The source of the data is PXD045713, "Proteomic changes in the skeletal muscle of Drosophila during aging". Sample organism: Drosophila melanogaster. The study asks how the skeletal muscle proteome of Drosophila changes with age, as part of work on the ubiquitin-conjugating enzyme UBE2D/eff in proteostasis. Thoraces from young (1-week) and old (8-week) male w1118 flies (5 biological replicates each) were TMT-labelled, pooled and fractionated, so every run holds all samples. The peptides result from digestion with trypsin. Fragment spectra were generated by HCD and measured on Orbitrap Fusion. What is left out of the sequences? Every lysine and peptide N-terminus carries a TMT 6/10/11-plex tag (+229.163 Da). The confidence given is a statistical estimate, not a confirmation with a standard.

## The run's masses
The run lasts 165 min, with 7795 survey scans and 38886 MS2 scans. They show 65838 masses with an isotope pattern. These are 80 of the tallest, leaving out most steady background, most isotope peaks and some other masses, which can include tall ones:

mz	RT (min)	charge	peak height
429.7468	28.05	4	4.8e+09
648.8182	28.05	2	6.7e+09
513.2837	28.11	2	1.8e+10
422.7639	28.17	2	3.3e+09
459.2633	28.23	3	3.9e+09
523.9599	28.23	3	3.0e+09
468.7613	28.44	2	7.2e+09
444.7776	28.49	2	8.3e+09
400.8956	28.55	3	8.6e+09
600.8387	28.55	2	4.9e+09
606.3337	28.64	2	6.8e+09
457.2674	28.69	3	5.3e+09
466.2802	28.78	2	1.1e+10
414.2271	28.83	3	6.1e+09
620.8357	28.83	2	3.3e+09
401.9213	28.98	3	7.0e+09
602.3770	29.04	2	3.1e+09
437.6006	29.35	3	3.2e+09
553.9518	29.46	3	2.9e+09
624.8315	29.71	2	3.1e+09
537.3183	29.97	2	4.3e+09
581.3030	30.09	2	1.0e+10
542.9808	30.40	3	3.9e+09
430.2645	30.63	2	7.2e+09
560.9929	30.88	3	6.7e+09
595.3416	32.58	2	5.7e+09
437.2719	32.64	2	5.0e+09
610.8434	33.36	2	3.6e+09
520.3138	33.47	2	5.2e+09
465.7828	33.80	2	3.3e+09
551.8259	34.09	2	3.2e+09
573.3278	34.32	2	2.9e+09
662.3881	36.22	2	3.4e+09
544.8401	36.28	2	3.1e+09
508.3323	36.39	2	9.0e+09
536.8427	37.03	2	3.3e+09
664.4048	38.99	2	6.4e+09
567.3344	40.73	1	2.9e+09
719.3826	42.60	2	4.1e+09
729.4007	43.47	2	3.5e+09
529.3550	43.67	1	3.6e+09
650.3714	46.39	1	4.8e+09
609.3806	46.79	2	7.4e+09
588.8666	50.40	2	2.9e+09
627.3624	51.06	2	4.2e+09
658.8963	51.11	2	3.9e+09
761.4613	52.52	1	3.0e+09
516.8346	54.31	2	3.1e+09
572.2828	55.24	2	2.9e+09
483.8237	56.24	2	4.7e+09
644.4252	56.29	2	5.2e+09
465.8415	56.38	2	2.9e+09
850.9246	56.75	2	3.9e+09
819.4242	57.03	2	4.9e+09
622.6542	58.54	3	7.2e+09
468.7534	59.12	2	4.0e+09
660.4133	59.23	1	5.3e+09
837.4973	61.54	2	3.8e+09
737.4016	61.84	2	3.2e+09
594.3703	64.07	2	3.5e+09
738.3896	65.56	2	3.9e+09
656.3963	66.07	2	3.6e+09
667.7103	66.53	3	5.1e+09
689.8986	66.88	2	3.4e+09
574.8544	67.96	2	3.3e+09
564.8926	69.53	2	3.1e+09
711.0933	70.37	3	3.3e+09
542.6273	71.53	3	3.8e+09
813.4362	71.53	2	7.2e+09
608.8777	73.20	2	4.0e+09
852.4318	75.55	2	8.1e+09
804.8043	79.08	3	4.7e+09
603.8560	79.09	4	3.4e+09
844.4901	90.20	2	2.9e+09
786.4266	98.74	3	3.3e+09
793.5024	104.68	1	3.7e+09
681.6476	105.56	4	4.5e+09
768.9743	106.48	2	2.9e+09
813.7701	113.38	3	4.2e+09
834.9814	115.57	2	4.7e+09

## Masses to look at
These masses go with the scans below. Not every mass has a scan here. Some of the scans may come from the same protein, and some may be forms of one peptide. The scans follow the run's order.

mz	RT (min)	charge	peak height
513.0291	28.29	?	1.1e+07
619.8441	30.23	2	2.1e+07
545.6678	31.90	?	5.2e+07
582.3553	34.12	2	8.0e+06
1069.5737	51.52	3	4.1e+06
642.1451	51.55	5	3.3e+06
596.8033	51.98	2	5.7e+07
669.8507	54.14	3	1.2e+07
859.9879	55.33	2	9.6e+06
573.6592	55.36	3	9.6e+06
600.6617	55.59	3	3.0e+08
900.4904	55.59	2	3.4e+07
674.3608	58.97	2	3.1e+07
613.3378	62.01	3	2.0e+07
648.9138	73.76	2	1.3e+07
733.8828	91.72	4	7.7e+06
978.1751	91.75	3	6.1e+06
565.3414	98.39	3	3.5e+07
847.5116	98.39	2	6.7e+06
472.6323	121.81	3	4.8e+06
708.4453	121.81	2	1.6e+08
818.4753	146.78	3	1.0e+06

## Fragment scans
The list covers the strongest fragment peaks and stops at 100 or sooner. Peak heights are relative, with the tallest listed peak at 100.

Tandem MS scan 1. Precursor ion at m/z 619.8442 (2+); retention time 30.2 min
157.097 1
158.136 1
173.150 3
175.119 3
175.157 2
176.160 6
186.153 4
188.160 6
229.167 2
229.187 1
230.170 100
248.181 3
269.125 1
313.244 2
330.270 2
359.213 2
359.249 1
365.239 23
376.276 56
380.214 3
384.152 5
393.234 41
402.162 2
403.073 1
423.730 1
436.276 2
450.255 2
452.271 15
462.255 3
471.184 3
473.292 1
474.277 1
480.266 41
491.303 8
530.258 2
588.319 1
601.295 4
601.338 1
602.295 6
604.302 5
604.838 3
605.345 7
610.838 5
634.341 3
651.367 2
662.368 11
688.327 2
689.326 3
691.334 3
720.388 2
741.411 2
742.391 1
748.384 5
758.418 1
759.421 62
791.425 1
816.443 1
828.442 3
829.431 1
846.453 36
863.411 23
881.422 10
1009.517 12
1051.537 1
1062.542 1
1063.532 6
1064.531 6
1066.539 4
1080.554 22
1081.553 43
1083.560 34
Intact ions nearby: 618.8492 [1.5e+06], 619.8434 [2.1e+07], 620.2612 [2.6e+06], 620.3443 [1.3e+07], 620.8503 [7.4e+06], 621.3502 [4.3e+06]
Peptide call: YSPGNDK (99%)
Protein: Uncharacterized protein (Ski8, Q9XZ19)
What each peak is: 230.170 is intact tag, 269.125 is PGN internal, 359.249 is y1-NH3, 365.239 is a1, 376.276 is y1, 380.214 is y5 2+, 384.152 is PGND internal, 393.234 is b1, 423.730 is y6 2+, 452.271 is a2, 462.255 is b2-H2O, 473.292 is y2-H2O, 474.277 is y2-NH3, 480.266 is b2, 491.303 is y2, 588.319 is y3-NH3, 605.345 is y3, 610.838 is precursor-H2O 2+, 634.341 is b4, 662.368 is y4, 720.388 is a5, 741.411 is y5-H2O, 742.391 is y5-NH3, 748.384 is b5, 759.421 is y5, 828.442 is y6-H2O, 829.431 is y6-NH3, 846.453 is y6, 863.411 is b6

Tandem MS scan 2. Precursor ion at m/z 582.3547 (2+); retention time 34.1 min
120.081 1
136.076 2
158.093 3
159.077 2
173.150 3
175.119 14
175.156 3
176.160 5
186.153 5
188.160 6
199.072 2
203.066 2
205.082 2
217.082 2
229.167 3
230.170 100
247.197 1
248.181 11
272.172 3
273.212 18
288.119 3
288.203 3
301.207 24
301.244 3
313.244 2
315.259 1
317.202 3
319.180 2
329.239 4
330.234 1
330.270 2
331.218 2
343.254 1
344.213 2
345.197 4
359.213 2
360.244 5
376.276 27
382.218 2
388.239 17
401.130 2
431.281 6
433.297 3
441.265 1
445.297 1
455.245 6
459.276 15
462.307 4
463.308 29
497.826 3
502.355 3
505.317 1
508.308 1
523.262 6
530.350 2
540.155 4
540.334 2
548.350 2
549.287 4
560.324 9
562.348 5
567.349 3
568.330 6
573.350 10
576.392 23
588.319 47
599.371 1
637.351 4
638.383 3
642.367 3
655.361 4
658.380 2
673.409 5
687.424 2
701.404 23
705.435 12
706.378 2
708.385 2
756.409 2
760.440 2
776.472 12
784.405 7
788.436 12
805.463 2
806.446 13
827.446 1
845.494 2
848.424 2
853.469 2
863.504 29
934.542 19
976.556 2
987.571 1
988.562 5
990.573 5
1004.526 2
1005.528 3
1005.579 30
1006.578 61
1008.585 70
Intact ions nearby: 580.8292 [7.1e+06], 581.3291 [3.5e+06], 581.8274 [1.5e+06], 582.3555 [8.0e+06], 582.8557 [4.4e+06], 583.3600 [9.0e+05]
Peptide call: ASAELSK (99%)
Protein: RH06780p (CG32085, Q8SXG5)
What each peak is: 230.170 is intact tag, 273.212 is a1, 288.119 is SAE internal, 301.207 is b1, 344.213 is y4-H2O 2+, 360.244 is a2, 376.276 is y1, 388.239 is b2, 431.281 is a3, 441.265 is b3-H2O, 445.297 is y2-H2O, 459.276 is b3, 463.308 is y2, 560.324 is a4, 573.350 is precursor-H2O 2+, 576.392 is y3, 588.319 is b4, 673.409 is a5, 687.424 is y4-H2O, 701.404 is b5, 705.435 is y4, 760.440 is a6, 776.472 is y5, 788.436 is b6, 845.494 is y6-H2O, 863.504 is y6

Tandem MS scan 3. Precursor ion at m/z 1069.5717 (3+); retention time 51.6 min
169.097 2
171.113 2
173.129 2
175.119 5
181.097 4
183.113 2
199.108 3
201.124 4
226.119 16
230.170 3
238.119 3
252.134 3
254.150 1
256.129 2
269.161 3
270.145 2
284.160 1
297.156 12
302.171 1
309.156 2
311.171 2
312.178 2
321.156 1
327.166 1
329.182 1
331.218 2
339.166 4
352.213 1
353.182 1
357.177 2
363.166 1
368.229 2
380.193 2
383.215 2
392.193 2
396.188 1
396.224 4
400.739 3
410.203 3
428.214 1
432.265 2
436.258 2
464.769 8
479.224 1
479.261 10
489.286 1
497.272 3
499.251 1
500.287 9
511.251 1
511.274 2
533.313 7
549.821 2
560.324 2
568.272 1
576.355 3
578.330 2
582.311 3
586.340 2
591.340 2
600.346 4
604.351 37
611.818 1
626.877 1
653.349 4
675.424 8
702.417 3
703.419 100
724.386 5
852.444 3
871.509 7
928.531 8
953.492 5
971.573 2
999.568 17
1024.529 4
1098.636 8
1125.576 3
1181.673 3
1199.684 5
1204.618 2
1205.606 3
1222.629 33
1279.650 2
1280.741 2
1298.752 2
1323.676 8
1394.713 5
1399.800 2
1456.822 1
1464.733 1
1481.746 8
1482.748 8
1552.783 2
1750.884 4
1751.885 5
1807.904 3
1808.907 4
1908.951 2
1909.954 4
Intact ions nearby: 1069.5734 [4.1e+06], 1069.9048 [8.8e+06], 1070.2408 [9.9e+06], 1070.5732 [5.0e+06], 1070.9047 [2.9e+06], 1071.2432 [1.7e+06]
Peptide call: TTTAVPAGAVTVTGPTASATPTATQAAAQAHR (99%)
Protein: RH48101p (Dmel\CG17121, Q9VCR9)
What each peak is: 169.097 is PA internal, 171.113 is AV internal, 173.129 is VT-CO internal, 175.119 is y1, 181.097 is PT-H2O internal, 183.113 is VT-H2O internal, 199.108 is PT internal, 201.124 is VT internal, 226.119 is PAG internal, 230.170 is intact tag, 238.119 is TGP-H2O internal, 252.134 is PTA-H2O internal, 256.129 is TGP internal, 270.145 is PTA internal, 284.160 is TVT-H2O internal, 297.156 is PAGA internal, 302.171 is TVT internal, 312.178 is y2, 327.166 is GPTA internal, 329.182 is GAVT internal, 331.218 is b1, 357.177 is TGPT internal, 383.215 is y3, 396.224 is PAGAV internal, 428.214 is PTASA internal, 432.265 is b2, 497.272 is PAGAVT internal, 499.251 is PTATQ internal, 511.274 is y4, 533.313 is b3, 576.355 is a4, 582.311 is y5, 586.340 is b4-H2O, 604.351 is b4, 611.818 is y12 2+, 653.349 is y6, 675.424 is a5, 703.419 is b5, 724.386 is y7, 852.444 is y8, 871.509 is b7, 928.531 is b8, 953.492 is y9, 971.573 is a9, 999.568 is b9, 1024.529 is y10, 1098.636 is b10, 1125.576 is y11, 1181.673 is b11-H2O, 1199.684 is b11, 1204.618 is y12-H2O, 1205.606 is y12-NH3, 1222.629 is y12, 1280.741 is b12-H2O, 1298.752 is b12, 1323.676 is y13, 1394.713 is y14, 1399.800 is b13, 1456.822 is b14, 1481.746 is y15, 1482.748 is y15 13C, 1552.783 is y16, 1750.884 is y18, 1751.885 is y18 13C, 1807.904 is y19, 1808.907 is y19 13C, 1908.951 is y20, 1909.954 is y20 13C

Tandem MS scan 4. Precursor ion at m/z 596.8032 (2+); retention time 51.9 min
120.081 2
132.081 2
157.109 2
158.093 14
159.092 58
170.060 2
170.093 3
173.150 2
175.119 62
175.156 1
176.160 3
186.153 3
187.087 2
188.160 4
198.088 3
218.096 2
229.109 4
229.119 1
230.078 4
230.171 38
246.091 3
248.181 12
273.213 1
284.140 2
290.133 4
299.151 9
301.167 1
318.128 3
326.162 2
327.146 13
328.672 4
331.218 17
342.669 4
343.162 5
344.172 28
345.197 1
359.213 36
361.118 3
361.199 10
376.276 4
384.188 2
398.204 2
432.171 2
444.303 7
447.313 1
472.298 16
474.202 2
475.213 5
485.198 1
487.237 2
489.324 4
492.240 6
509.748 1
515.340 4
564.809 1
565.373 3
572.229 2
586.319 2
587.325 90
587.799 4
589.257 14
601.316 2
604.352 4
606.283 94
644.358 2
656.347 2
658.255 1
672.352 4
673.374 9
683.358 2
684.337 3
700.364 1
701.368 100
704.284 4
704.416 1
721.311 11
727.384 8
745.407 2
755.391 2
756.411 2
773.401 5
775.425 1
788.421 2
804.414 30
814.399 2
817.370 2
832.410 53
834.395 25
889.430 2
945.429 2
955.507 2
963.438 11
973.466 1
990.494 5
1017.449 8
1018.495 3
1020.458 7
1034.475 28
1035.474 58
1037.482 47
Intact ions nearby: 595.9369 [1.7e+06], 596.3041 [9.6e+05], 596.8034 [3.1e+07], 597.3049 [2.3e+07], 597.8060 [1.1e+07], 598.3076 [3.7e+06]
Peptide call: EIDNMWR (99%)
Protein: Neprilysin-like 21 (Nepl21, Q9Y136)
What each peak is: 157.109 is y1-H2O, 158.093 is y1-NH3, 159.092 is imm. W, 175.119 is y1, 218.096 is NM-CO internal, 229.119 is ID internal, 230.078 is DN internal, 230.171 is intact tag, 246.091 is NM internal, 290.133 is MW-CO internal, 318.128 is MW internal, 331.218 is a1, 343.162 is IDN internal, 344.172 is y2-NH3, 359.213 is b1, 361.118 is DNM internal, 361.199 is y2, 432.171 is NMW internal, 444.303 is a2, 472.298 is b2, 474.202 is IDNM internal, 475.213 is y3-NH3, 492.240 is y3, 587.325 is b3, 587.799 is precursor-H2O 2+, 589.257 is y4-NH3, 606.283 is y4, 673.374 is a4, 683.358 is b4-H2O, 684.337 is b4-NH3, 701.368 is b4, 704.284 is y5-NH3, 721.311 is y5, 804.414 is a5, 814.399 is b5-H2O, 817.370 is y6-NH3, 832.410 is b5, 834.395 is y6, 990.494 is a6, 1018.495 is b6

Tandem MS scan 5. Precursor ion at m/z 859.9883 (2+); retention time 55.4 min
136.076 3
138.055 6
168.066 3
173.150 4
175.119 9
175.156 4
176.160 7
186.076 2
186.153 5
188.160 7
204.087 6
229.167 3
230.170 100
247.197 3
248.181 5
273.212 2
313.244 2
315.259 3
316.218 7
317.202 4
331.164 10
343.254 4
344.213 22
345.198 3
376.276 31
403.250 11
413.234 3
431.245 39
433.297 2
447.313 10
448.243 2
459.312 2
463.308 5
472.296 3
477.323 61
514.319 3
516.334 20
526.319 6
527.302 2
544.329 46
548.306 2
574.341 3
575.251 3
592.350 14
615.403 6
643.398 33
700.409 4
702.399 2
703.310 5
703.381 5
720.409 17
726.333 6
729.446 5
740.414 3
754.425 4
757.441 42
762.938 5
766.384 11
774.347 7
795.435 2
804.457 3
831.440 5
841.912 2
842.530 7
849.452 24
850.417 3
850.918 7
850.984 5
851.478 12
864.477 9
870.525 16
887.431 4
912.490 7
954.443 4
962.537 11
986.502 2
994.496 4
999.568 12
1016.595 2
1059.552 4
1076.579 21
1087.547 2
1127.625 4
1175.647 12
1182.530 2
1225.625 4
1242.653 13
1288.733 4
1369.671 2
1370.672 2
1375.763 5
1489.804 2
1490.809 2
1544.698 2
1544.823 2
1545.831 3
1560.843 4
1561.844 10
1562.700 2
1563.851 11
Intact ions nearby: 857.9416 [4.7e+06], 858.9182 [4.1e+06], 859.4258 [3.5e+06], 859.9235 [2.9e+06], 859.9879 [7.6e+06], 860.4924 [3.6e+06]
Peptide call: NSLVNIEQDTK (99%)
Protein: Ubiquitin conjugation factor E4 B (Ube4B, Q9VK44)
What each peak is: 230.170 is intact tag, 316.218 is a1, 344.213 is b1, 376.276 is y1, 403.250 is a2, 413.234 is b2-H2O, 431.245 is b2, 459.312 is y2-H2O, 477.323 is y2, 516.334 is a3, 526.319 is b3-H2O, 527.302 is b3-NH3, 544.329 is b3, 574.341 is y3-H2O, 592.350 is y3, 615.403 is a4, 643.398 is b4, 702.399 is y4-H2O, 703.381 is y4-NH3, 720.409 is y4, 729.446 is a5, 740.414 is b5-NH3, 757.441 is b5, 831.440 is y5-H2O, 842.530 is a6, 849.452 is y5, 850.984 is precursor-H2O 2+, 851.478 is precursor-NH3 2+, 870.525 is b6, 962.537 is y6, 999.568 is b7, 1059.552 is y7-NH3, 1076.579 is y7, 1127.625 is b8, 1175.647 is y8, 1225.625 is b9-NH3, 1242.653 is b9, 1288.733 is y9, 1375.763 is y10

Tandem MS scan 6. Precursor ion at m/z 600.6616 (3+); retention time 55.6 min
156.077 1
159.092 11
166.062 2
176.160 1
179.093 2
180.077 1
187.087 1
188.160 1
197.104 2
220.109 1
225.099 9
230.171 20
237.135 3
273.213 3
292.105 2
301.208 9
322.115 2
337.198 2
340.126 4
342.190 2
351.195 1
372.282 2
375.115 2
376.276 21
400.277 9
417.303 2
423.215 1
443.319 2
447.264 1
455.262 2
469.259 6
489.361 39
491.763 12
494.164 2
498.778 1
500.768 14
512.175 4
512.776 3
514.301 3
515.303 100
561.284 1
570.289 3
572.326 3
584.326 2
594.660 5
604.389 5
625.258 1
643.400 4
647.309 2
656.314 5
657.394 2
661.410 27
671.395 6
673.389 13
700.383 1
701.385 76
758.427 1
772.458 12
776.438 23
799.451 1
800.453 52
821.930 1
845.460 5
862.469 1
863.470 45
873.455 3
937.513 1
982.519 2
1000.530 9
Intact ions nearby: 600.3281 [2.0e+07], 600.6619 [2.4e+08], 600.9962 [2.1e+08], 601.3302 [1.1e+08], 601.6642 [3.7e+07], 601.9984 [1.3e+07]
Peptide call: AVDWVHSDGDLK (99%)
Protein: GM12308p (CG32549-RA, D0IQG9)
What each peak is: 159.092 is imm. W, 197.104 is HS-CO internal, 225.099 is HS internal, 230.171 is intact tag, 237.135 is VH internal, 273.213 is a1, 301.208 is b1, 322.115 is HSD-H2O internal, 340.126 is HSD internal, 372.282 is a2, 375.115 is SDGD internal, 376.276 is y1, 400.277 is b2, 423.215 is WVH internal, 469.259 is b6 2+, 489.361 is y2, 491.763 is y7-H2O 2+, 500.768 is y7 2+, 512.776 is b7 2+, 515.303 is b3, 561.284 is b8-H2O 2+, 570.289 is b8 2+, 594.660 is precursor-H2O 3+, 604.389 is y3, 643.400 is y4-H2O, 647.309 is b10-H2O 2+, 656.314 is b10 2+, 661.410 is y4, 673.389 is a4, 701.385 is b4, 758.427 is y5-H2O, 772.458 is a5, 776.438 is y5, 800.453 is b5, 845.460 is y6-H2O, 863.470 is y6, 937.513 is b6, 982.519 is y7-H2O, 1000.530 is y7

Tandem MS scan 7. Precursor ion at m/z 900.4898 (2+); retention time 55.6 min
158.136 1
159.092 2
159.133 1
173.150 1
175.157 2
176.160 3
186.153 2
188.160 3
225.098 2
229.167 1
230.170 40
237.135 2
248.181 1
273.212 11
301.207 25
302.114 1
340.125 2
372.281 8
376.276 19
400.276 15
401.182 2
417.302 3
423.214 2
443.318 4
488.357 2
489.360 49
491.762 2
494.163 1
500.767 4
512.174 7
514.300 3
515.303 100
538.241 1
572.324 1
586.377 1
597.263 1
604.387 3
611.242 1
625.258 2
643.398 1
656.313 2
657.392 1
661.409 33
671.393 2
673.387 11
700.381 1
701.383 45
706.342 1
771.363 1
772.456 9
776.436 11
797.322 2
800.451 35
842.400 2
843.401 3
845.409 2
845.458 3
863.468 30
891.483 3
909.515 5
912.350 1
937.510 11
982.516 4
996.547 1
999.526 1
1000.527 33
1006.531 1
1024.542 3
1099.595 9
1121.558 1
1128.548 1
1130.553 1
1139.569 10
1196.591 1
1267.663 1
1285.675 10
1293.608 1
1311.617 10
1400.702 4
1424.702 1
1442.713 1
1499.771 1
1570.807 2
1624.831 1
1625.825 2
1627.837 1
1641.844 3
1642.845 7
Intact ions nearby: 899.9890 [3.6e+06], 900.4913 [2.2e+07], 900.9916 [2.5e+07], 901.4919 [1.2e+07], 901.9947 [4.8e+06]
Same neutral mass as scan 6, in a different charge state and at about the same time. Shared peaks include that scan's y1, y2, y3, y4, y5, y6, y7 and y7 2+.
Peptide call: AVDWVHSDGDLK (99%)
Protein: GM12308p (CG32549-RA, D0IQG9)
What each peak is: 159.092 is imm. W, 225.098 is HS internal, 230.170 is intact tag, 237.135 is VH internal, 273.212 is a1, 301.207 is b1, 302.114 is DW internal, 340.125 is HSD internal, 372.281 is a2, 376.276 is y1, 400.276 is b2, 401.182 is VDW internal, 423.214 is WVH internal, 489.360 is y2, 491.762 is y7-H2O 2+, 500.767 is y7 2+, 515.303 is b3, 538.241 is DWVH internal, 586.377 is y3-H2O, 604.387 is y3, 643.398 is y4-H2O, 656.313 is b10 2+, 661.409 is y4, 673.387 is a4, 701.383 is b4, 772.456 is a5, 776.436 is y5, 800.451 is b5, 845.458 is y6-H2O, 863.468 is y6, 891.483 is precursor-H2O 2+, 909.515 is a6, 937.510 is b6, 982.516 is y7-H2O, 996.547 is a7, 1000.527 is y7, 1006.531 is b7-H2O, 1024.542 is b7, 1099.595 is y8, 1121.558 is b8-H2O, 1139.569 is b8, 1196.591 is b9, 1267.663 is y9-H2O, 1285.675 is y9, 1293.608 is b10-H2O, 1311.617 is b10, 1400.702 is y10, 1424.702 is b11, 1499.771 is y11

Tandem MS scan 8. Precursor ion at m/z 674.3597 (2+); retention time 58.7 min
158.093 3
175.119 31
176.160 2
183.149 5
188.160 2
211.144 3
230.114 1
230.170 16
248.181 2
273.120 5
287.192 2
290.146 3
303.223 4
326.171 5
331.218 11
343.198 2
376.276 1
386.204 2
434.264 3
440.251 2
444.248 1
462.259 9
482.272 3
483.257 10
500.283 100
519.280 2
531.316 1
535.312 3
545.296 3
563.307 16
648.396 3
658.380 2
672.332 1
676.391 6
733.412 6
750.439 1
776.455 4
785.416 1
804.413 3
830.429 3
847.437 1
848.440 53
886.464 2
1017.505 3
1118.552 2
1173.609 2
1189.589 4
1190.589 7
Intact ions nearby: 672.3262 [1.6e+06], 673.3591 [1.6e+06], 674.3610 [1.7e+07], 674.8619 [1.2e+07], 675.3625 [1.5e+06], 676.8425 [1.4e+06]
Peptide call: TMTIGDPLDR (99%)
Protein: 10-formyltetrahydrofolate dehydrogenase (CG8665, Q6NNU7)
What each peak is: 158.093 is y1-NH3, 175.119 is y1, 183.149 is PL-CO internal, 211.144 is PL internal, 230.170 is intact tag, 273.120 is y2-NH3, 290.146 is y2, 303.223 is a1, 326.171 is DPL internal, 331.218 is b1, 386.204 is y3-NH3, 434.264 is a2, 444.248 is b2-H2O, 462.259 is b2, 482.272 is y4-H2O, 483.257 is y4-NH3, 500.283 is y4, 535.312 is a3, 545.296 is b3-H2O, 563.307 is b3, 648.396 is a4, 658.380 is b4-H2O, 672.332 is y6, 676.391 is b4, 733.412 is b5, 785.416 is y7, 830.429 is b6-H2O, 848.440 is b6, 886.464 is y8, 1017.505 is y9, 1173.609 is b9

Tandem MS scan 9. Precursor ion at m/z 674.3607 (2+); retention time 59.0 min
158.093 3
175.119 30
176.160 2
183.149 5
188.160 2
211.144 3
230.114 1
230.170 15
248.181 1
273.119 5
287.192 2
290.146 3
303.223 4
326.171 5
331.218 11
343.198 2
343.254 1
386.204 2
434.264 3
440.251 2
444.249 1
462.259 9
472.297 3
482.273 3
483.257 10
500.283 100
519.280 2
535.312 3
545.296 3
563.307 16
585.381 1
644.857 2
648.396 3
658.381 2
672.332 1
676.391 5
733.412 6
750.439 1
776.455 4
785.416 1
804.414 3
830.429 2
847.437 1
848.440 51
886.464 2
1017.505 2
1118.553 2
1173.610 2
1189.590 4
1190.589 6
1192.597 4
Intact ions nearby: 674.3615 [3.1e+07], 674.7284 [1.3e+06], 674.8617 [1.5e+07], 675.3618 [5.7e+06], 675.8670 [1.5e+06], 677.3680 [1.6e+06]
Same precursor as scan 8 and at about the same time. Shared peaks include scan 8's b9, y1, y2, y4, y6, y7, y8 and y9.
Peptide call: TMTIGDPLDR (99%)
Protein: 10-formyltetrahydrofolate dehydrogenase (CG8665, Q6NNU7)
What each peak is: 158.093 is y1-NH3, 175.119 is y1, 183.149 is PL-CO internal, 211.144 is PL internal, 230.170 is intact tag, 273.119 is y2-NH3, 290.146 is y2, 303.223 is a1, 326.171 is DPL internal, 331.218 is b1, 386.204 is y3-NH3, 434.264 is a2, 444.249 is b2-H2O, 462.259 is b2, 482.273 is y4-H2O, 483.257 is y4-NH3, 500.283 is y4, 535.312 is a3, 545.296 is b3-H2O, 563.307 is b3, 648.396 is a4, 658.381 is b4-H2O, 672.332 is y6, 676.391 is b4, 733.412 is b5, 785.416 is y7, 830.429 is b6-H2O, 848.440 is b6, 886.464 is y8, 1017.505 is y9, 1173.610 is b9

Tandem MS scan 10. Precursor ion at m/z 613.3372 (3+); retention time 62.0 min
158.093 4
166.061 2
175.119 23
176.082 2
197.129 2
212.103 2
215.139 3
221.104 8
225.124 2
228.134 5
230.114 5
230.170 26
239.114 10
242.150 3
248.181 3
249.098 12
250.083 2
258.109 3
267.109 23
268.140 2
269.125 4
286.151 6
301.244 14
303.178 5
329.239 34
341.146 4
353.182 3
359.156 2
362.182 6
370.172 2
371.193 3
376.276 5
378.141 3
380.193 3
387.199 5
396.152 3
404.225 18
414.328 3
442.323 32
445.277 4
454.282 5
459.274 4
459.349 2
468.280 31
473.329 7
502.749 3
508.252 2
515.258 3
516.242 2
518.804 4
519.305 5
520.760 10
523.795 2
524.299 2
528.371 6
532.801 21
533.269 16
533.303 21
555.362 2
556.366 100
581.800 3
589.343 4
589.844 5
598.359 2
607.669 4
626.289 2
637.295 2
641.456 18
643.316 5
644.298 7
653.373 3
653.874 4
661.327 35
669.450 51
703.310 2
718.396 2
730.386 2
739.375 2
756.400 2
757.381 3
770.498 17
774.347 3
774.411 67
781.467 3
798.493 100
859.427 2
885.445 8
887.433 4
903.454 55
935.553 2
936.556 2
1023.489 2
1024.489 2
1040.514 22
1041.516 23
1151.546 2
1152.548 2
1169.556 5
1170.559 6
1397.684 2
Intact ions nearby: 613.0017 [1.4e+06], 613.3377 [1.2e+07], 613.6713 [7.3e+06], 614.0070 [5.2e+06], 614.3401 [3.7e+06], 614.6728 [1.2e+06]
Peptide call: VINLEHELQETQR (99%)
Protein: Neurabin-1 (Spn, M9NFI9)
What each peak is: 158.093 is y1-NH3, 175.119 is y1, 212.103 is TQ-H2O internal, 228.134 is IN internal, 230.114 is TQ internal, 230.170 is intact tag, 239.114 is EH-CO internal, 242.150 is LQ internal, 249.098 is EH-H2O internal, 258.109 is QE internal, 267.109 is EH internal, 286.151 is y2-NH3, 301.244 is a1, 303.178 is y2, 329.239 is b1, 341.146 is QET-H2O internal, 353.182 is ELQ-H2O internal, 359.156 is QET internal, 362.182 is LEH-H2O internal, 371.193 is ELQ internal, 378.141 is EHE-H2O internal, 380.193 is LEH internal, 387.199 is y3-NH3, 396.152 is EHE internal, 404.225 is y3, 414.328 is a2, 442.323 is b2, 459.274 is b6-H2O 2+, 468.280 is b6 2+, 508.252 is HELQ internal, 515.258 is y4-H2O, 516.242 is y4-NH3, 520.760 is y8 2+, 523.795 is b7-H2O 2+, 524.299 is b7-H2O 2+ 13C, 528.371 is a3, 532.801 is b7 2+, 533.269 is y4, 533.303 is b7 2+ 13C, 556.366 is b3, 589.343 is b8 2+, 589.844 is b8 2+ 13C, 607.669 is precursor-NH3 3+, 641.456 is a4, 643.316 is y5-H2O, 644.298 is y5-NH3, 653.373 is b9 2+, 653.874 is b9 2+ 13C, 661.327 is y5, 669.450 is b4, 756.400 is y6-H2O, 757.381 is y6-NH3, 770.498 is a5, 774.411 is y6, 781.467 is b5-NH3, 798.493 is b5, 885.445 is y7-H2O, 903.454 is y7, 935.553 is b6, 936.556 is b6 13C, 1023.489 is y8-NH3, 1024.489 is y8-NH3 13C, 1040.514 is y8, 1041.516 is y8 13C, 1151.546 is y9-H2O, 1152.548 is y9-H2O 13C, 1169.556 is y9, 1170.559 is y9 13C

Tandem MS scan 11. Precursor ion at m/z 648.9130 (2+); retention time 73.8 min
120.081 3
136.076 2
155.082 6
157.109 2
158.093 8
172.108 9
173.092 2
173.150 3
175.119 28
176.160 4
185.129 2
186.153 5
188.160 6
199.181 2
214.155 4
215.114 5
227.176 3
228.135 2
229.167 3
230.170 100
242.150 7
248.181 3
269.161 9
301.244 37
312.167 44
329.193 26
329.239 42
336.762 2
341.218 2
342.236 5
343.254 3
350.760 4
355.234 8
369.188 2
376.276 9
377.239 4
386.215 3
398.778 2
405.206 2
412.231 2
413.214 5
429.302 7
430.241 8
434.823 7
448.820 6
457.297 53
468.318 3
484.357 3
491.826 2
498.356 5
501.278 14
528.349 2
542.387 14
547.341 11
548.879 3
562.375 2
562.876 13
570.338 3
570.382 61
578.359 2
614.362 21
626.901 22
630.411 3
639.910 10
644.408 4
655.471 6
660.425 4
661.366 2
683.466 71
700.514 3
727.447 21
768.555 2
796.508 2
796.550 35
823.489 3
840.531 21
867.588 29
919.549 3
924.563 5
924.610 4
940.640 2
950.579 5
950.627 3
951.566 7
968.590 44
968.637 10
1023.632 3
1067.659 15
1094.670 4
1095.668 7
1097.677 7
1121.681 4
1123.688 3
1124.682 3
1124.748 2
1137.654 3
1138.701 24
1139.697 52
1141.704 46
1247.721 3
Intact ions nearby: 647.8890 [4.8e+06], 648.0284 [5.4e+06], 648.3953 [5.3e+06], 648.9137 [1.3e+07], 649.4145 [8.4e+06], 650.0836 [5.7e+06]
Peptide call: VQLIIATPGR (99%)
Protein: ATP-dependent RNA helicase me31b (me31B, P23128)
What each peak is: 155.082 is PG internal, 157.109 is y1-H2O, 158.093 is y1-NH3, 173.092 is AT internal, 175.119 is y1, 185.129 is IA internal, 199.181 is LI-CO internal, 214.155 is QL-CO internal, 215.114 is y2-NH3, 227.176 is LI internal, 230.170 is intact tag, 242.150 is QL internal, 301.244 is a1, 312.167 is y3-NH3, 329.193 is y3, 329.239 is b1, 355.234 is QLI internal, 412.231 is y4-H2O, 413.214 is y4-NH3, 429.302 is a2, 430.241 is y4, 457.297 is b2, 468.318 is QLII internal, 501.278 is y5, 542.387 is a3, 570.382 is b3, 614.362 is y6, 639.910 is precursor-H2O 2+, 655.471 is a4, 683.466 is b4, 727.447 is y7, 768.555 is a5, 796.550 is b5, 840.531 is y8, 867.588 is b6, 940.640 is a7, 950.579 is y9-H2O, 950.627 is b7-H2O, 951.566 is y9-NH3, 968.590 is y9, 968.637 is b7

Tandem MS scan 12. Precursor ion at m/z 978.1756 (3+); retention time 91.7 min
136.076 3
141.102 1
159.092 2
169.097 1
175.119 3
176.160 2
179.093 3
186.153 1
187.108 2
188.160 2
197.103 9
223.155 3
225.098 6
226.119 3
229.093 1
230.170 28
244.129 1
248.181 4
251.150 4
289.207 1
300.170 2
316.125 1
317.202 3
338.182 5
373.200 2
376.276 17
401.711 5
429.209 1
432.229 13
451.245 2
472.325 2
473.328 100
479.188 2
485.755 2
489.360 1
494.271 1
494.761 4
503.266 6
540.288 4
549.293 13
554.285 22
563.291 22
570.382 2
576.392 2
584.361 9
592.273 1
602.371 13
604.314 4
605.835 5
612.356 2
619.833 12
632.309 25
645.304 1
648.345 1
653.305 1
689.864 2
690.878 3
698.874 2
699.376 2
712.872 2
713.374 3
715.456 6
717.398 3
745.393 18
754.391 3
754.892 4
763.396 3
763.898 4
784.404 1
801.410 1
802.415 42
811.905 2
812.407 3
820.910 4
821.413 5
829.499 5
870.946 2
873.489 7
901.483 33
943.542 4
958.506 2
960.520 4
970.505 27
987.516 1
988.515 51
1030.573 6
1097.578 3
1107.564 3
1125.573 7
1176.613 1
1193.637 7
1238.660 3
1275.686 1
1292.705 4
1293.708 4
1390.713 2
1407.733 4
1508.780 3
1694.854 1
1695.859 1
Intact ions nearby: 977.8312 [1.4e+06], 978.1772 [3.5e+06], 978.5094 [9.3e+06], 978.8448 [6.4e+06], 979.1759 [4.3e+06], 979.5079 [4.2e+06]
Peptide call: SDAELGVSHLWTDVYSNNLEPK (99%)
Protein: Pyruvate dehydrogenase E1 component subunit alpha (Pdha1, Q7KVX1)
What each peak is: 136.076 is imm. Y, 159.092 is imm. W, 169.097 is VS-H2O internal, 187.108 is VS internal, 197.103 is SH-CO internal, 223.155 is HL-CO internal, 225.098 is SH internal, 226.119 is GVS-H2O internal, 229.093 is NN internal, 230.170 is intact tag, 244.129 is GVS internal, 251.150 is HL internal, 289.207 is a1, 300.170 is LW internal, 316.125 is SNN internal, 317.202 is b1, 338.182 is SHL internal, 376.276 is y1, 429.209 is SNNL internal, 432.229 is b2, 473.328 is y2, 479.188 is YSNN internal, 503.266 is b3, 554.285 is b9-H2O 2+, 563.291 is b9 2+, 584.361 is y3-H2O, 602.371 is y3, 604.314 is a4, 619.833 is b10 2+, 632.309 is b4, 712.872 is b11 2+, 713.374 is b11 2+ 13C, 715.456 is y4, 717.398 is a5, 745.393 is b5, 754.391 is b12-H2O 2+, 754.892 is y11 2+, 763.396 is b12 2+, 763.898 is b12 2+ 13C, 784.404 is b6-H2O, 802.415 is b6, 811.905 is b13-H2O 2+, 812.407 is b13-H2O 2+ 13C, 820.910 is b13 2+, 821.413 is b13 2+ 13C, 829.499 is y5, 873.489 is a7, 901.483 is b7, 943.542 is y6, 960.520 is a8, 970.505 is b8-H2O, 988.515 is b8, 1030.573 is y7, 1097.578 is a9, 1107.564 is b9-H2O, 1125.573 is b9, 1176.613 is y8-NH3, 1193.637 is y8, 1238.660 is b10, 1275.686 is y9-NH3, 1292.705 is y9, 1293.708 is y9 13C, 1390.713 is y10-NH3, 1407.733 is y10, 1508.780 is y11, 1694.854 is y12, 1695.859 is y12 13C

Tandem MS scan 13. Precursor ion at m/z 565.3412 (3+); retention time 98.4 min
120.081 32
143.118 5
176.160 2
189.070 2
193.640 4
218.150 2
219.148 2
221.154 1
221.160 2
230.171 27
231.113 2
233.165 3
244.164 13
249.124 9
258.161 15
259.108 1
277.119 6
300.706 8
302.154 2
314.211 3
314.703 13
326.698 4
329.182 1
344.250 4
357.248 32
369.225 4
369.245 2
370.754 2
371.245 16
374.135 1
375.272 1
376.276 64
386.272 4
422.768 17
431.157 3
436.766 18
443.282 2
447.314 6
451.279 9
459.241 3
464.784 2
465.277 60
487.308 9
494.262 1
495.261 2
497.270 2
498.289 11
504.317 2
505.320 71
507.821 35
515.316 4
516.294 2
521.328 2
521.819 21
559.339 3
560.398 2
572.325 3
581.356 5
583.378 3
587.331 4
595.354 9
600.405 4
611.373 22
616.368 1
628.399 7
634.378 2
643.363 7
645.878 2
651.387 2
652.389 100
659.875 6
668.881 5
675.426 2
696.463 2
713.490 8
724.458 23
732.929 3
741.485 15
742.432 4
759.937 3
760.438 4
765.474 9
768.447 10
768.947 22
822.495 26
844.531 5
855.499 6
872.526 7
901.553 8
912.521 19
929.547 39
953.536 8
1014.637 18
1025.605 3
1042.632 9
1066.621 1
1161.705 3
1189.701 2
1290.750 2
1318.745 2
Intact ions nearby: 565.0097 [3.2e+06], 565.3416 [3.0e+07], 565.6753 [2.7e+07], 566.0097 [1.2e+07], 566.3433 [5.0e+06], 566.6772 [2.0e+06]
Peptide call: RELLMGIFEK (99%)
Protein: ATP-dependent RNA helicase me31b (me31B, P23128)
What each peak is: 120.081 is imm. F, 189.070 is MG internal, 193.640 is b1 2+, 230.171 is intact tag, 249.124 is FE-CO internal, 258.161 is b2 2+, 259.108 is FE-H2O internal, 277.119 is FE internal, 302.154 is LMG internal, 314.703 is b3 2+, 326.698 is y3 2+, 371.245 is b4 2+, 376.276 is y1, 386.272 is b1, 436.766 is b5 2+, 465.277 is b6 2+, 487.308 is y2-H2O, 498.289 is b2-NH3, 505.320 is y2, 515.316 is b2, 521.819 is b7 2+, 559.339 is precursor-H2O 3+, 581.356 is y8-H2O 2+, 595.354 is b8 2+, 600.405 is a3, 611.373 is b3-NH3, 628.399 is b3, 634.378 is y3-H2O, 645.878 is y9-H2O 2+, 652.389 is y3, 659.875 is b9 2+, 713.490 is a4, 724.458 is b4-NH3, 741.485 is b4, 765.474 is y4, 822.495 is y5, 844.531 is a5, 855.499 is b5-NH3, 872.526 is b5, 901.553 is a6, 912.521 is b6-NH3, 929.547 is b6, 953.536 is y6, 1014.637 is a7, 1025.605 is b7-NH3, 1042.632 is b7, 1066.621 is y7, 1161.705 is a8, 1189.701 is b8, 1290.750 is a9, 1318.745 is b9

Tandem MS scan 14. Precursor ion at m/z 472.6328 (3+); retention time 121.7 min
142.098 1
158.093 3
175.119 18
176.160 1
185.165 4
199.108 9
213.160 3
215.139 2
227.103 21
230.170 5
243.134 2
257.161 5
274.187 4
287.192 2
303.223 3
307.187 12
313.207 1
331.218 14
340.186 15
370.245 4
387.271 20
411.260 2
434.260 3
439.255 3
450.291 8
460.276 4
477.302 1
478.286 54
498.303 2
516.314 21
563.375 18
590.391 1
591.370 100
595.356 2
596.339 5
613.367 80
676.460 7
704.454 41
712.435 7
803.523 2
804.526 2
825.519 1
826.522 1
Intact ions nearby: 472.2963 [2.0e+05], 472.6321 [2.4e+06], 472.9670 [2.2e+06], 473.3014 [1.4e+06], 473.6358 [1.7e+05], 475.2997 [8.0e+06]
Peptide call: TFLIVPELVR (99%)
Protein: GM12308p (CG32549-RA, D0IQG9)
What each peak is: 158.093 is y1-NH3, 175.119 is y1, 185.165 is IV-CO internal, 199.108 is PE-CO internal, 213.160 is IV internal, 215.139 is EL-CO internal, 227.103 is PE internal, 230.170 is intact tag, 243.134 is EL internal, 257.161 is y2-NH3, 274.187 is y2, 303.223 is a1, 307.187 is y5 2+, 331.218 is b1, 340.186 is PEL internal, 370.245 is y3-NH3, 387.271 is y3, 439.255 is IVPE internal, 450.291 is a2, 460.276 is b2-H2O, 478.286 is b2, 498.303 is y4-H2O, 516.314 is y4, 563.375 is a3, 591.370 is b3, 595.356 is y5-H2O, 596.339 is y5-NH3, 613.367 is y5, 676.460 is a4, 704.454 is b4, 712.435 is y6, 803.523 is b5, 804.526 is b5 13C, 825.519 is y7, 826.522 is y7 13C

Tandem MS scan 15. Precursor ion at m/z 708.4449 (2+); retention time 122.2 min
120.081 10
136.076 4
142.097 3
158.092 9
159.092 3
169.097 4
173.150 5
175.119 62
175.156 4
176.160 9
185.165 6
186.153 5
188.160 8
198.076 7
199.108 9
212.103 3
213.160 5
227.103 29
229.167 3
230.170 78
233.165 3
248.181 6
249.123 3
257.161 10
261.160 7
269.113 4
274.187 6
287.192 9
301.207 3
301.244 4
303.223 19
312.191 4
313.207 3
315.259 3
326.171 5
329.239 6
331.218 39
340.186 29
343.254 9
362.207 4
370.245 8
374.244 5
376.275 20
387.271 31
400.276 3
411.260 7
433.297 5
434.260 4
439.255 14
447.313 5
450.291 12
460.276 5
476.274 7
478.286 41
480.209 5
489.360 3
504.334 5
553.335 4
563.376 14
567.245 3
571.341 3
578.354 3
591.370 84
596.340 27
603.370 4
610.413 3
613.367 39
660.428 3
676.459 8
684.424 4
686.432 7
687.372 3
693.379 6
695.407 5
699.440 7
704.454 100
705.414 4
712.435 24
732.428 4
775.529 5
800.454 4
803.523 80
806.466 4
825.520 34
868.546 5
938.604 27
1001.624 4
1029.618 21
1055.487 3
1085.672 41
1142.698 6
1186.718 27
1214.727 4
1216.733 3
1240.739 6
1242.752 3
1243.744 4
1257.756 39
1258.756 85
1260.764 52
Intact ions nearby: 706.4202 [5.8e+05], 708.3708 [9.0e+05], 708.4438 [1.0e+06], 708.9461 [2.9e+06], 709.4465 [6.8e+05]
Same neutral mass as scan 14, in a different charge state and at about the same time. Shared peaks include scan 14's b4, b5, y1, y2, y3, y5, y6 and y7.
Peptide call: TFLIVPELVR (99%)
Protein: GM12308p (CG32549-RA, D0IQG9)
What each peak is: 120.081 is imm. F, 158.092 is y1-NH3, 175.119 is y1, 185.165 is IV-CO internal, 199.108 is PE-CO internal, 213.160 is IV internal, 227.103 is PE internal, 230.170 is intact tag, 233.165 is FL-CO internal, 257.161 is y2-NH3, 261.160 is FL internal, 274.187 is y2, 303.223 is a1, 326.171 is VPE internal, 331.218 is b1, 340.186 is PEL internal, 370.245 is y3-NH3, 374.244 is FLI internal, 387.271 is y3, 439.255 is IVPE internal, 450.291 is a2, 460.276 is b2-H2O, 478.286 is b2, 563.376 is a3, 591.370 is b3, 596.340 is y5-NH3, 613.367 is y5, 676.459 is a4, 695.407 is y6-NH3, 699.440 is precursor-H2O 2+, 704.454 is b4, 712.435 is y6, 775.529 is a5, 803.523 is b5, 825.520 is y7, 938.604 is y8, 1001.624 is a7, 1029.618 is b7, 1085.672 is y9, 1142.698 is b8

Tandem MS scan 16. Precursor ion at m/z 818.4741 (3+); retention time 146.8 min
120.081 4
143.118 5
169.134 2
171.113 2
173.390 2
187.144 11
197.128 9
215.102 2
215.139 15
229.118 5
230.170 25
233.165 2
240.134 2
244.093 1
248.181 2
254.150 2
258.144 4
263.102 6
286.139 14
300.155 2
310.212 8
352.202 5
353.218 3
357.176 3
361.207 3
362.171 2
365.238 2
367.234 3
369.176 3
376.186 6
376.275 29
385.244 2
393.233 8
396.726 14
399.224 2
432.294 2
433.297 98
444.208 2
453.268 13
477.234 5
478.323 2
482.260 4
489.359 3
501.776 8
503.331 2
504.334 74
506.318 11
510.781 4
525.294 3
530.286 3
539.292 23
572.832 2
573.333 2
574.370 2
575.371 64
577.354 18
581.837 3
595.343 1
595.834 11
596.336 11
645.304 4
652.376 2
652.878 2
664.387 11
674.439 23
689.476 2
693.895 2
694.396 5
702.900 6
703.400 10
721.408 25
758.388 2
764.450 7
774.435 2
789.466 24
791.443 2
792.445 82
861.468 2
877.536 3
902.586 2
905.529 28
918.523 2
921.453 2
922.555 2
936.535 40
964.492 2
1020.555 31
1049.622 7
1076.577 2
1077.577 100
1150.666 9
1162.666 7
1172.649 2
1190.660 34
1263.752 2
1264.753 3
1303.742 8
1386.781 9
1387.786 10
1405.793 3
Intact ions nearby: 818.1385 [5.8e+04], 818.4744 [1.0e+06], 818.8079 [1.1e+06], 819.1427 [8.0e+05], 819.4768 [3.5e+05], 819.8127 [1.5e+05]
Peptide call: YIASGAIDGIITIFDVAAGK (99%)
Protein: Uncharacterized protein (Ski8, Q9XZ19)
What each peak is: 120.081 is imm. F, 143.118 is GI-CO internal, 171.113 is GI internal, 187.144 is IT-CO internal, 197.128 is IT-H2O internal, 215.102 is DV internal, 215.139 is IT internal, 229.118 is ID internal, 230.170 is intact tag, 263.102 is FD internal, 286.139 is IDG internal, 300.155 is AID internal, 357.176 is GAID internal, 362.171 is FDV internal, 365.238 is a1, 376.186 is IFD internal, 376.275 is y1, 385.244 is GIIT internal, 393.233 is b1, 399.224 is IDGI internal, 433.297 is y2, 477.234 is TIFD internal, 478.323 is a2, 504.334 is y3, 506.318 is b2, 575.371 is y4, 577.354 is b3, 664.387 is b4, 674.439 is y5, 703.400 is b5-H2O, 721.408 is b5, 764.450 is a6, 774.435 is b6-H2O, 789.466 is y6, 792.445 is b6, 877.536 is a7, 905.529 is b7, 918.523 is y7-H2O, 936.535 is y7, 1020.555 is b8, 1049.622 is y8, 1077.577 is b9, 1150.666 is y9, 1162.666 is a10, 1172.649 is b10-H2O, 1190.660 is b10, 1263.752 is y10, 1264.753 is y10 13C, 1303.742 is b11, 1386.781 is b12-H2O, 1387.786 is b12-H2O 13C

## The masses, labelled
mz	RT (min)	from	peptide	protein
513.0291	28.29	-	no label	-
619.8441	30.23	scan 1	YSPGNDK	Ski8
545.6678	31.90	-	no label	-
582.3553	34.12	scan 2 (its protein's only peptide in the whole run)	ASAELSK	RH06780p (Q8SXG5) (rests on one peptide)
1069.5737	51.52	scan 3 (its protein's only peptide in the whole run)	TTTAVPAGAVTVTGPTASATPTATQAAAQAHR	RH48101p (Q9VCR9) (rests on one peptide)
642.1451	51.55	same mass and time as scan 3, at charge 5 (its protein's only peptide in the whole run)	TTTAVPAGAVTVTGPTASATPTATQAAAQAHR	RH48101p (Q9VCR9) (rests on one peptide)
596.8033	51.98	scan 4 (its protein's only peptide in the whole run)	EIDNMWR	Nepl21 (rests on one peptide)
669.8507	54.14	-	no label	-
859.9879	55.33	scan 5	NSLVNIEQDTK	Ube4B
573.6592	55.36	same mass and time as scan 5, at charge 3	NSLVNIEQDTK	Ube4B
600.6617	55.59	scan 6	AVDWVHSDGDLK	GM12308p (D0IQG9)
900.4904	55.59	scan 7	AVDWVHSDGDLK	GM12308p (D0IQG9)
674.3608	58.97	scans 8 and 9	TMTIGDPLDR	10-formyltetrahydrofolate dehydrogenase (Q6NNU7)
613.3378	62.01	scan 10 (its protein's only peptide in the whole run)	VINLEHELQETQR	Spn (rests on one peptide)
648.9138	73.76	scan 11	VQLIIATPGR	me31B
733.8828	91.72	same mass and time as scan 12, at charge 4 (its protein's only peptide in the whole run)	SDAELGVSHLWTDVYSNNLEPK	Pdha1 (rests on one peptide)
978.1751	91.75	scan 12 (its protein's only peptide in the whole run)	SDAELGVSHLWTDVYSNNLEPK	Pdha1 (rests on one peptide)
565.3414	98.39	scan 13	RELLMGIFEK	me31B
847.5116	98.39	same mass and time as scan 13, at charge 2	RELLMGIFEK	me31B
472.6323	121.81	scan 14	TFLIVPELVR	GM12308p (D0IQG9)
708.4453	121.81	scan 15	TFLIVPELVR	GM12308p (D0IQG9)
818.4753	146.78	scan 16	YIASGAIDGIITIFDVAAGK	Ski8

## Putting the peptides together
- Scans 1 and 16: 2 peptides of Uncharacterized protein (Ski8, Q9XZ19). These scans cover residues 184-203 and 304-310 of its 331 residues.
- Scans 6, 7, 14 and 15: 2 peptides of GM12308p (CG32549-RA, D0IQG9). These scans cover residues 331-342 and 496-505 of its 715 residues.
- Scans 11 and 13: 2 peptides of ATP-dependent RNA helicase me31b (me31B, P23128). These scans cover residues 67-76 and 177-186 of its 459 residues.